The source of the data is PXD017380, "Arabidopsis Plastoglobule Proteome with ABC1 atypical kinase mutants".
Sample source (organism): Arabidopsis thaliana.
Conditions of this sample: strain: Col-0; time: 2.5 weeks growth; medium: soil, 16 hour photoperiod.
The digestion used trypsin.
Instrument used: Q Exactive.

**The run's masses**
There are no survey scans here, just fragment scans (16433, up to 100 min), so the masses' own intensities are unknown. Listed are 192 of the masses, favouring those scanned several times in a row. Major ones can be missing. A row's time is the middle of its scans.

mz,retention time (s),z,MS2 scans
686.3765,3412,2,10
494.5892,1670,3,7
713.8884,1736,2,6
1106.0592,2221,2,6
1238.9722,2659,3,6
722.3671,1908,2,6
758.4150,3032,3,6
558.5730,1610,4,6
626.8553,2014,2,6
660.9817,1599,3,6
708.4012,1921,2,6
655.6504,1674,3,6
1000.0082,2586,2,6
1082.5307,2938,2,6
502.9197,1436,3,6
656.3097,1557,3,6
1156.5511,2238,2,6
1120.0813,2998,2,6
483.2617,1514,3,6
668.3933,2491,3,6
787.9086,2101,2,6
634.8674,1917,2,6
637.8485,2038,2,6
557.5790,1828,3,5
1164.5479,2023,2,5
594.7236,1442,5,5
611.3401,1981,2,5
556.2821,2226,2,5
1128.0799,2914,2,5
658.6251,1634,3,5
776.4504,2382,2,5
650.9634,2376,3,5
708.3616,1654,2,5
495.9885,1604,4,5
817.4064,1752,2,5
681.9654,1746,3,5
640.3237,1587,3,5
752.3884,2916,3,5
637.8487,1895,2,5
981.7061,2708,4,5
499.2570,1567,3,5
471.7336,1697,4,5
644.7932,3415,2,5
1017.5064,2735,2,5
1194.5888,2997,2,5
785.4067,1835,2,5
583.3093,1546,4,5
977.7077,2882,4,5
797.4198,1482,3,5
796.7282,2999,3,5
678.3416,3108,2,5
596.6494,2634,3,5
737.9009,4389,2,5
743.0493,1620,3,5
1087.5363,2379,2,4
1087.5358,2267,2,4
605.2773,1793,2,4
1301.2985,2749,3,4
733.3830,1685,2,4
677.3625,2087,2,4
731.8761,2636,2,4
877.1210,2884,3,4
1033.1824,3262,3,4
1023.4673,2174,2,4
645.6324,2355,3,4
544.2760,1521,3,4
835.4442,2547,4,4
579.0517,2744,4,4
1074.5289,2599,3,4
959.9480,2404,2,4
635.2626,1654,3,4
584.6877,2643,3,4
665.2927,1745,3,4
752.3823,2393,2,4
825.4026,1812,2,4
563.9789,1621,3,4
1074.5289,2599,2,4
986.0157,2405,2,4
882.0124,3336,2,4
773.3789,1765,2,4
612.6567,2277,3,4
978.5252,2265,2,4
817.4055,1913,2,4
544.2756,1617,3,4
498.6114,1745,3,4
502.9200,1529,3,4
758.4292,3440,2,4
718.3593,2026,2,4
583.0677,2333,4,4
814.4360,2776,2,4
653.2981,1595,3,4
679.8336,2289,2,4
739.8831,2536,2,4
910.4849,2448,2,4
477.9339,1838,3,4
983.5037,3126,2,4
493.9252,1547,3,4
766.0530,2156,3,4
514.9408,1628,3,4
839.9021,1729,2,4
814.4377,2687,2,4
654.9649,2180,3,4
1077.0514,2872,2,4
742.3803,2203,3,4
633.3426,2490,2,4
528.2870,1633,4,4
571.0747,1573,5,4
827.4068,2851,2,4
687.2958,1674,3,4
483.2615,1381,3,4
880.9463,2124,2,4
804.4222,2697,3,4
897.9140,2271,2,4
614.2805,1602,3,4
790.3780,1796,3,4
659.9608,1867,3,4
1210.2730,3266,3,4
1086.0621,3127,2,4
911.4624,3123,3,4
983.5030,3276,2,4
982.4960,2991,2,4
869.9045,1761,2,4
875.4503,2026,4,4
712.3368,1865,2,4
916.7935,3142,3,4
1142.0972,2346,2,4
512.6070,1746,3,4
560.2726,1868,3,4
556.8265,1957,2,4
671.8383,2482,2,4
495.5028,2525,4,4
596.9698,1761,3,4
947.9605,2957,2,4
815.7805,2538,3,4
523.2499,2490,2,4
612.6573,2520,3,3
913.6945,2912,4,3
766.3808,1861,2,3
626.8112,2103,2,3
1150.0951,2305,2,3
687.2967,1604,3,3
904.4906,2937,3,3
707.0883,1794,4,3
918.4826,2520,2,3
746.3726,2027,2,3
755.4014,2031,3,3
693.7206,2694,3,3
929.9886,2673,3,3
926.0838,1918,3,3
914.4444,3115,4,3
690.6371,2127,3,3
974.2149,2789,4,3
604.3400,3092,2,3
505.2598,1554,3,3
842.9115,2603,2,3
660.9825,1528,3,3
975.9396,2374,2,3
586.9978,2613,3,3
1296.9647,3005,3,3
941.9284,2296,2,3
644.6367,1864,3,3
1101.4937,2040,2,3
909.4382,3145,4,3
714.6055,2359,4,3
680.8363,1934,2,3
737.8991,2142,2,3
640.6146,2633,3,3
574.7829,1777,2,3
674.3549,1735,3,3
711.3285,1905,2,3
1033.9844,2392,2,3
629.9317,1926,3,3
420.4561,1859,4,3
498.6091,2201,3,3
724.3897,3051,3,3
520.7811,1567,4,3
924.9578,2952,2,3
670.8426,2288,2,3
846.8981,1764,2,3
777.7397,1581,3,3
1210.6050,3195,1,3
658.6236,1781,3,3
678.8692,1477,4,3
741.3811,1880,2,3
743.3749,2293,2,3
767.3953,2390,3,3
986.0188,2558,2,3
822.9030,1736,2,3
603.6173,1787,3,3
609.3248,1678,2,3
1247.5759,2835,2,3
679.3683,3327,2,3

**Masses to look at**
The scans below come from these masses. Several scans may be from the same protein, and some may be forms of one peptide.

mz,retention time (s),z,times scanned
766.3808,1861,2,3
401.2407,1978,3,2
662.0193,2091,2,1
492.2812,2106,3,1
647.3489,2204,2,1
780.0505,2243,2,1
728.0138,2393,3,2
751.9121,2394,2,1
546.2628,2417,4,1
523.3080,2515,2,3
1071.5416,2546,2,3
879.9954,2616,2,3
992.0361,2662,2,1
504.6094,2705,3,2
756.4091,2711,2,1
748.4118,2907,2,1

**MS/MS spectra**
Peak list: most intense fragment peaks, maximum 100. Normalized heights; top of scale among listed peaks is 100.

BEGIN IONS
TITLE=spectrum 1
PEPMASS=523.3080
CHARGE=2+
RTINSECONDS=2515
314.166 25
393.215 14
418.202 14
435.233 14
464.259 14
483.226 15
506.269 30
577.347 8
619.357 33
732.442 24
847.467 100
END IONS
Proposed peptide: VVDLLAPYR
Posterior probability: 0.99
Not ruled out: none in contention
Ion assignments: 314.166 (b3), 418.202 (y3-17), 435.233 (y3), 506.269 (y4), 619.357 (y5), 732.442 (y6), 847.467 (y7)

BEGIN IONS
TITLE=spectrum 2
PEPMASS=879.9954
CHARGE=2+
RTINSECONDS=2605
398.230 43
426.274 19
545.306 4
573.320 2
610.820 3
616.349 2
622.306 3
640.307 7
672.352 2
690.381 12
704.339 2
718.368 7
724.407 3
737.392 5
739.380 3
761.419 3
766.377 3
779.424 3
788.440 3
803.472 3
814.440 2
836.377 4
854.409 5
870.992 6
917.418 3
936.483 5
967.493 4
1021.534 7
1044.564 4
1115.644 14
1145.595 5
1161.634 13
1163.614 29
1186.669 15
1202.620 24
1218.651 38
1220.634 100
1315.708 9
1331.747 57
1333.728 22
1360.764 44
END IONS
Proposed peptide: IAQIIGPVLDVAFPPGK, carrying an aluminium ion in place of three protons (+23.958 Da) at an undetermined site
Posterior probability: 0.90
Not ruled out: none in contention
Ion assignments: 426.274 (b4), 545.306 (y5), 610.820 (y12^2), 616.349 (y6), 779.424 (y15-17^2), 814.440 (y16-18^2), 854.409 (y8), 870.992 (p-18^2), 967.493 (y9), 1044.564 (b10), 1145.595 (y11-18), 1163.614 (y11), 1202.620 (y12-18), 1220.634 (y12), 1315.708 (y13-18), 1333.728 (y13)

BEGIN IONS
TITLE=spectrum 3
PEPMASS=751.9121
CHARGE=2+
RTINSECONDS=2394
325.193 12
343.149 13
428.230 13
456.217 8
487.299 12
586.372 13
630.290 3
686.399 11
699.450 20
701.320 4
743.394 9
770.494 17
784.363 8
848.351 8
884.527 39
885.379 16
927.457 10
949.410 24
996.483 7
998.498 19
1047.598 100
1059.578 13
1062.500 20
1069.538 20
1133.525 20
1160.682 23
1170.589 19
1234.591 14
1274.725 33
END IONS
Proposed peptide: MPNIYNALVVK(+27.99)GR
Posterior probability: 0.85
Not ruled out: none in contention
Ion assignments: 343.149 (b3), 487.299 (y4), 586.372 (y5), 686.399 (y12^2), 699.450 (y6), 743.394 (p-17^2), 770.494 (y7), 884.527 (y8), 998.498 (b9-18), 1047.598 (y9), 1160.682 (y10), 1274.725 (y11)

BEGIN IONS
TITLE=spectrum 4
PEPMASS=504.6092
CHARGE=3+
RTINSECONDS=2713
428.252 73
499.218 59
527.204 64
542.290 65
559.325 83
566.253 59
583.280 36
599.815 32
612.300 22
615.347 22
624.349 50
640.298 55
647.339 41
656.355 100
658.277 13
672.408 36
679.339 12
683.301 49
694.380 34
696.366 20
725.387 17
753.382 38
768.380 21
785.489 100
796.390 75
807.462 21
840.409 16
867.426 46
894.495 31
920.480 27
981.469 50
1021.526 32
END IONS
Proposed peptide: TVLIM(+15.99)ELINNIAK with an aluminium ion in place of three protons (+23.958 Da) (unlocalised)
Posterior probability: 0.40
Not ruled out: none in contention
Ion assignments: 428.252 (y4-17), 542.290 (y5-17), 559.325 (y5), 599.815 (y10^2), 647.339 (y11-18^2), 656.355 (y11^2), 672.408 (y6), 785.489 (y7), 840.409 (b7), 920.480 (y8-18), 1021.526 (y9-64)

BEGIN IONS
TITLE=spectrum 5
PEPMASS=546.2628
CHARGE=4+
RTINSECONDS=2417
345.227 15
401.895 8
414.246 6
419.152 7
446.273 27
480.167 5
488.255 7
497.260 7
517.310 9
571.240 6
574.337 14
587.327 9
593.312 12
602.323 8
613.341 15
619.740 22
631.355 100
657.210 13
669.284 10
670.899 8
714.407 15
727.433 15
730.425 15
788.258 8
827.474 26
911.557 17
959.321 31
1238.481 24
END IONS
Proposed peptide: GM(+15.99)DVVDMGNPLSVPVGGATLGR with an aluminium ion in place of three protons (+23.958 Da) (unlocalised)
Posterior probability: 0.75
Not ruled out: GMDVVDM(+15.99)GNPLSVPVGGATLGR, carrying an aluminium ion in place of three protons (+23.958 Da) at an undetermined site, 0.15
The site of the modification is ambiguous.
Ion assignments (top candidate): 345.227 (y3), 414.246 (y9^2), 419.152 (b4), 446.273 (y4), 517.310 (y5), 574.337 (y6), 613.341 (y7-18), 631.355 (y7), 657.210 (b6), 730.425 (y8), 788.258 (b7), 827.474 (y9), 959.321 (b9), 1238.481 (b12-18)

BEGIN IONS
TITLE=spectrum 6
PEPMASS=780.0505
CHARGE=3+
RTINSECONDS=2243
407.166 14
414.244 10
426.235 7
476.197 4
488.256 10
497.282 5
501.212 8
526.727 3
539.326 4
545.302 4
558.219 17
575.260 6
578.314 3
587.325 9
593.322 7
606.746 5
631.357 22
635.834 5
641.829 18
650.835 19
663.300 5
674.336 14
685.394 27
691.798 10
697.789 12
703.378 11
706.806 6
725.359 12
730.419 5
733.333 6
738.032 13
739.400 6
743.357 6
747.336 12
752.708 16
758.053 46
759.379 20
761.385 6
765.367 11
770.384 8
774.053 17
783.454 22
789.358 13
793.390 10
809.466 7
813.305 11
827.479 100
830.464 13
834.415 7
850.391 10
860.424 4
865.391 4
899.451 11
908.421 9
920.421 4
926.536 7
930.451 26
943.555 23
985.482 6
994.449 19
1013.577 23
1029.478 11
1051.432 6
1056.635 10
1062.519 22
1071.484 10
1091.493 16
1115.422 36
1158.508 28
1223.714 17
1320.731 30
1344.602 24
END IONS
Proposed peptide: RGM(+15.99)DVVDMGNPLSVPVGGATLGR plus an aluminium ion in place of three protons (+23.958 Da), site not determined
Posterior probability: 0.90
Not ruled out: none in contention
Ion assignments: 407.166 (b7^2), 414.244 (y9^2), 476.197 (b4), 558.219 (b10^2), 575.260 (b5), 606.746 (b11^2), 631.357 (y7), 674.336 (b6), 697.789 (b13-18^2), 706.806 (b13^2), 730.419 (y8), 747.336 (b14-18^2), 774.053 (p-18^3), 809.466 (y9-18), 813.305 (b7), 827.479 (y9), 926.536 (y10), 1013.577 (y11), 1051.432 (b10-64), 1091.493 (y22^2), 1115.422 (b10), 1223.714 (y13), 1320.731 (y14-17)

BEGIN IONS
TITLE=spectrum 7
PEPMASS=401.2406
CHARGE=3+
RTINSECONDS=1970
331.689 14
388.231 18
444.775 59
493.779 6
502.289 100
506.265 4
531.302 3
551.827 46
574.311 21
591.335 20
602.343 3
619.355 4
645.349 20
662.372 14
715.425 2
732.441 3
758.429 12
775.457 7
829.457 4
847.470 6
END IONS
Compared with scan 1, the neutral mass is about 156.10 Da heavier. Shifted by that mass: that scan's y3 to 591.335 (y4 here), y4 to 662.372 (y5 here), y5 to 775.457 (y6 here).
Proposed peptide: VVDLLAPYRR
Posterior probability: 0.99
Not ruled out: none in contention
Ion assignments: 331.689 (y5^2), 388.231 (y6^2), 444.775 (y7^2), 493.779 (y8-17^2), 502.289 (y8^2), 551.827 (y9^2), 574.311 (y4-17), 591.335 (y4), 645.349 (y5-17), 662.372 (y5), 758.429 (y6-17), 775.457 (y6)

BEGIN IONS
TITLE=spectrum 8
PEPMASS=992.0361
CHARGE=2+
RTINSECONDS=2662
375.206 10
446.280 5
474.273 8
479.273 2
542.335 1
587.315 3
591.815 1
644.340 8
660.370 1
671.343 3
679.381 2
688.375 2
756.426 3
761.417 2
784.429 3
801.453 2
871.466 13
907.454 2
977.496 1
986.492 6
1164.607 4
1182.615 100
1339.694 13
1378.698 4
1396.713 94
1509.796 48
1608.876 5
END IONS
Proposed peptide: IFNVLGE(+14.02)PIDNLGPVDTR
Posterior probability: 0.35
Not ruled out: none in contention
Ion assignments: 375.206 (b3), 446.280 (a4), 474.273 (b4), 587.315 (y5), 644.340 (y6), 871.466 (y8), 986.492 (y9), 1339.694 (y12), 1378.698 (y13-18), 1396.713 (y13), 1509.796 (y14), 1608.876 (y15)

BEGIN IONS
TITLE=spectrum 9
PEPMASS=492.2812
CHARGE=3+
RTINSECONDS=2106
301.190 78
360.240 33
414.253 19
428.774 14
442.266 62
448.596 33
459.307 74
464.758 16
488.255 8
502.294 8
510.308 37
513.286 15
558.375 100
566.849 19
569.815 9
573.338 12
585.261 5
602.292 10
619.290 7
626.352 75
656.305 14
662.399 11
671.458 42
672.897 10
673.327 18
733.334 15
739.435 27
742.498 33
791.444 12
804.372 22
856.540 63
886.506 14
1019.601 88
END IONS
Compared with scan 3, this peptide measures about 27.99 Da lighter. Moved by the same mass: scan 3's y4 to 459.307, y5 to 558.375, y6 to 671.458, y7 to 742.498, y8 to 856.540.
Proposed peptide: MPNIYNALVVKGR
Posterior probability: 0.99
Not ruled out: none in contention
Ion assignments: 360.240 (y3), 428.774 (y8^2), 459.307 (y4), 488.255 (internal PNIY), 510.308 (y9^2), 558.375 (y5), 566.849 (y10^2), 602.292 (internal PNIYN), 619.290 (b5), 671.458 (y6), 733.334 (b6), 742.498 (y7), 804.372 (b7), 856.540 (y8), 1019.601 (y9)

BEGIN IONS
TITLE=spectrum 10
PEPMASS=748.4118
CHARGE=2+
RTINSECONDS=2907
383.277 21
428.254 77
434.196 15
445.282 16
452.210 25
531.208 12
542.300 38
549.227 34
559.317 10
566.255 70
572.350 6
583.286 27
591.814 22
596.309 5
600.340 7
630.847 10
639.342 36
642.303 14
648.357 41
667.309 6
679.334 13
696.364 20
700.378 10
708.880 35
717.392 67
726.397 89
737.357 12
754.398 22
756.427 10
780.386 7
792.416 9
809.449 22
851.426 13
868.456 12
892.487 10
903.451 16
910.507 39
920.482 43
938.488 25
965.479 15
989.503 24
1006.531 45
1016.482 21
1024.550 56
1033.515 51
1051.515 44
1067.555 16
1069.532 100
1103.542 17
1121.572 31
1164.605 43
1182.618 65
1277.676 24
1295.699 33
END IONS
Proposed peptide: no reliable match

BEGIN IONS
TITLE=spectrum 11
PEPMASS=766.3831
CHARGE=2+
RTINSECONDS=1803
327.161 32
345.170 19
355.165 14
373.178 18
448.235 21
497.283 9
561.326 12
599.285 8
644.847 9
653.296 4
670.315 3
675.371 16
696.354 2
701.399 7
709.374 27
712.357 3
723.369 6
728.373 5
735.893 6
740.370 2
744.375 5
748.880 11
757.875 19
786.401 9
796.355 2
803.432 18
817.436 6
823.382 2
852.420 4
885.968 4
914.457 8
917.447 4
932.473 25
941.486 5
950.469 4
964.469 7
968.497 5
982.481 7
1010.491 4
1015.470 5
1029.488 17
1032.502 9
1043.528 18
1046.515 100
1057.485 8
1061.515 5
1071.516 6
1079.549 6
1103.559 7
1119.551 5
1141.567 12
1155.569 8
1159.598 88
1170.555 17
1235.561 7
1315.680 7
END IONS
Proposed peptide: ESGVINEQNLAE(+14.02)SK
Posterior probability: 0.45
Not ruled out: ESGVINEQNIAE(+14.02)SK, 0.45
I/L variants: identical fragment masses.
Ion assignments (top candidate): 355.165 (b4-18), 373.178 (b4), 561.326 (y5), 675.371 (y6), 757.875 (p-17^2), 786.401 (y7-17), 803.432 (y7), 914.457 (y8-18), 932.473 (y8), 1029.488 (y9-17), 1046.515 (y9), 1155.569 (b11), 1159.598 (y10), 1315.680 (y12)

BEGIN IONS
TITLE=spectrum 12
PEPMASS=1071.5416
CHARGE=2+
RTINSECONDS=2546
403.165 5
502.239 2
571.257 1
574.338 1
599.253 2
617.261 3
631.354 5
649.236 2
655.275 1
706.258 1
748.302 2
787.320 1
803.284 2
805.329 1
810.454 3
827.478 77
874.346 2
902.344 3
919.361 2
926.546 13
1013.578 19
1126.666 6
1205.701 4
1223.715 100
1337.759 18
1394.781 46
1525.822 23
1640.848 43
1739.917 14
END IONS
Relative to scan 6, the neutral mass is about 196.06 Da lighter. Recurring here: scan 6's y7, y9, y10, y11 and y13. Shifted by that mass: that scan's b10 to 919.361 (b9 here).
Proposed peptide: GMDVVDMGNPLSVPVGGATLGR
Posterior probability: 0.99
Not ruled out: none in contention
Ion assignments: 403.165 (b4), 502.239 (b5), 574.338 (y6), 599.253 (b6-18), 617.261 (b6), 631.354 (y7), 748.302 (b7), 787.320 (b8-18), 805.329 (b8), 810.454 (y9-17), 827.478 (y9), 902.344 (b9-17), 919.361 (b9), 926.546 (y10), 1013.578 (y11), 1126.666 (y12), 1205.701 (y13-18), 1223.715 (y13), 1337.759 (y14), 1394.781 (y15), 1525.822 (y16), 1640.848 (y17), 1739.917 (y18)

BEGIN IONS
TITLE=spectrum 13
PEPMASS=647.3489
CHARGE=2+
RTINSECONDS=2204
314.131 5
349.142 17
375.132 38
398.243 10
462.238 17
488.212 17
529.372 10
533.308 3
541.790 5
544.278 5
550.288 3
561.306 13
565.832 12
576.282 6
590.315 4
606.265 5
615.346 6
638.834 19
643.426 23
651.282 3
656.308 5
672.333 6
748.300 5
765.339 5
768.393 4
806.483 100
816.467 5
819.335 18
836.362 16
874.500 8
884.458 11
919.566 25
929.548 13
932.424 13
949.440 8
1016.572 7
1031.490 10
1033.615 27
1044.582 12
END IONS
Proposed peptide: M(+31.99)PNIYNALVVK
Posterior probability: 0.90
Not ruled out: none in contention
Ion assignments: 375.132 (b3), 398.243 (internal NALV), 462.238 (internal IYNA), 488.212 (b4), 529.372 (y5), 565.832 (y10^2), 638.834 (p-17^2), 643.426 (y6), 651.282 (b5), 748.300 (b6-17), 806.483 (y7), 819.335 (b7-17), 836.362 (b7), 919.566 (y8), 932.424 (b8-17), 949.440 (b8), 1016.572 (y9-17), 1031.490 (b9-17), 1033.615 (y9)

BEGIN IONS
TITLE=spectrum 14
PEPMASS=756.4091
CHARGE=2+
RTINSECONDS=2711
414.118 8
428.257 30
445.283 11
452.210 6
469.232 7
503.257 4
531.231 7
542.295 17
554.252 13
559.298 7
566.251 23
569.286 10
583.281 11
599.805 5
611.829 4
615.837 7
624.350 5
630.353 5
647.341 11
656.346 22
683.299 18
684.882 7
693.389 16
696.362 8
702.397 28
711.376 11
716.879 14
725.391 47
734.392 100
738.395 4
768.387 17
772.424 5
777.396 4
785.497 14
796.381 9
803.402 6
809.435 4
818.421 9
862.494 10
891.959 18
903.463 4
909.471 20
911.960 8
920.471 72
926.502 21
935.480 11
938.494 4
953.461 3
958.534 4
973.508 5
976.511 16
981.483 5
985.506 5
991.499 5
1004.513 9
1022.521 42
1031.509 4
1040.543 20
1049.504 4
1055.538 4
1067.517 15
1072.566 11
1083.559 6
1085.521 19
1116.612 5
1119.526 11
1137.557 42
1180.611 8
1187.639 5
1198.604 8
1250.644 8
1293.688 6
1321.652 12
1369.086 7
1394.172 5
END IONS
Proposed peptide: unidentified

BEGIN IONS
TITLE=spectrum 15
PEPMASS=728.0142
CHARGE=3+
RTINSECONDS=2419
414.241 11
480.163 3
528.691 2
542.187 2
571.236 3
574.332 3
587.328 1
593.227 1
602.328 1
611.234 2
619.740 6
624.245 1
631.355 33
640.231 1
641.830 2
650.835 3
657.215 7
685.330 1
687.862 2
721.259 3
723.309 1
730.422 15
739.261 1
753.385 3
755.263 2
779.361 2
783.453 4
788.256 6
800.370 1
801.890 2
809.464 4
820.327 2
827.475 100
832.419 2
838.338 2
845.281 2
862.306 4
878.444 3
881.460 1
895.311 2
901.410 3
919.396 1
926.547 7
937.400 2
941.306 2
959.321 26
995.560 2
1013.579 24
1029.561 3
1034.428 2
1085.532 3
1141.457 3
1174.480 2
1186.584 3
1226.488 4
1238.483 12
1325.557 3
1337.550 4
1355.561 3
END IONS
Compared with scan 6, the neutral mass is about 156.11 Da lighter. The peaks in common include that scan's y7, y8, y9, y9^2, y10 and y11. Shifted by that mass: that scan's b10 to 959.321 (b9 here).
Proposed peptide: GM(+15.99)DVVDMGNPLSVPVGGATLGR and an aluminium ion in place of three protons (+23.958 Da), position not fixed by the fragments
Posterior probability: 0.90
Not ruled out: none in contention
Ion assignments: 414.241 (y9^2), 542.187 (b5), 574.332 (y6), 631.355 (y7), 657.215 (b6), 730.422 (y8), 788.256 (b7), 809.464 (y9-18), 827.475 (y9), 845.281 (b8), 926.547 (y10), 941.306 (b9-18), 959.321 (b9), 995.560 (y11-18), 1013.579 (y11), 1238.483 (b12-18), 1337.550 (b13-18), 1355.561 (b13)

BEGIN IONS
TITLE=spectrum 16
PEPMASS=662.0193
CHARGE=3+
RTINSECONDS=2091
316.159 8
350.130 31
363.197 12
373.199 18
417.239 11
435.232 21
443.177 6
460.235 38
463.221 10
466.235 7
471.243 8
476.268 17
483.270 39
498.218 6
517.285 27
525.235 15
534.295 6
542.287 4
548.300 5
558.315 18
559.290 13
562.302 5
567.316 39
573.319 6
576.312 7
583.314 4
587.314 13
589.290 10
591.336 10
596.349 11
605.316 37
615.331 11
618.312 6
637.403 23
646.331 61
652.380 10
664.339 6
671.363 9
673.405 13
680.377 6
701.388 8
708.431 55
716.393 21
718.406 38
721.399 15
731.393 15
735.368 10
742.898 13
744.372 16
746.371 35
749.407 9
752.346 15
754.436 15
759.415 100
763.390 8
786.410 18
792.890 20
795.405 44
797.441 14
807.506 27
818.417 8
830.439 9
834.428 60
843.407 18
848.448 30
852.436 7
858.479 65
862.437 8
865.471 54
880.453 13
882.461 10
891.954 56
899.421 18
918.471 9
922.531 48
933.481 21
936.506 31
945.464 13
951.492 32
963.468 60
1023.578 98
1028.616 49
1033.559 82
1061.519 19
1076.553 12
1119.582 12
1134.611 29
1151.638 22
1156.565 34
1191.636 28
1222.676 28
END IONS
Proposed peptide: TTSPIHK(+27.99)SAPAFIELDTK
Posterior probability: 0.85
Not ruled out: none in contention
Ion assignments: 471.243 (internal IELD), 476.268 (y4), 517.285 (y9^2), 587.314 (y5-18), 605.316 (y5), 718.406 (y6), 742.898 (y13^2), 746.371 (b14-17^2), 848.448 (y7-17), 862.437 (b8-18), 865.471 (y7), 880.453 (b8), 882.461 (y16-18^2), 933.481 (b9-18), 936.506 (y8), 951.492 (b9), 1033.559 (y9), 1119.582 (b11), 1191.636 (y11)

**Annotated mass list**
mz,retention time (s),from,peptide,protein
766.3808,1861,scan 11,ESGVINEQNLAE(+14.02)SK (I or L uncertain),atpB
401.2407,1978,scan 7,VVDLLAPYRR,atpB
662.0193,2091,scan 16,TTSPIHK(+27.99)SAPAFIELDTK,atpB
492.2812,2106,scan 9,MPNIYNALVVKGR,atpB
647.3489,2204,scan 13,M(+31.99)PNIYNALVVK,atpB
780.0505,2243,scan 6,RGM(+15.99)DVVDMGNPLSVPVGGATLGR with an aluminium ion in place of three protons (+23.958 Da); the site is not settled,atpB
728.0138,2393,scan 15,GM(+15.99)DVVDMGNPLSVPVGGATLGR with an aluminium ion in place of three protons (+23.958 Da); the site is not settled,atpB
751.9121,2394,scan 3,MPNIYNALVVK(+27.99)GR,atpB
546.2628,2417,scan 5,"GM(+15.99)DVVDMGNPLSVPVGGATLGR and an aluminium ion in place of three protons (+23.958 Da), position not fixed by the fragments (site uncertain)",atpB
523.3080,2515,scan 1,VVDLLAPYR,atpB
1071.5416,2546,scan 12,GMDVVDMGNPLSVPVGGATLGR,atpB
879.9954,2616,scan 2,IAQIIGPVLDVAFPPGK + an aluminium ion in place of three protons (+23.958 Da) (site open),atpB
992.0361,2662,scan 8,IFNVLGE(+14.02)PIDNLGPVDTR (only a guess),"a variant or close relative of atpB, if the peptide is right"
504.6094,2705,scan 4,"TVLIM(+15.99)ELINNIAK, carrying an aluminium ion in place of three protons (+23.958 Da) at an undetermined site (only a guess)","atpB, if the peptide is right"
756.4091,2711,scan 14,unknown,-
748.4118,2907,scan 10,unknown,-

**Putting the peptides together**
- Scans 1, 2, 3, 5, 6, 7, 9, 11, 12, 13, 15 and 16: 9 peptides of ATP synthase subunit beta, chloroplastic (atpB, P19366). These scans cover residues 23-52, 87-109, 128-145, 155-164 and 218-231 of its 498 residues. Scans 4 and 8 may belong here too.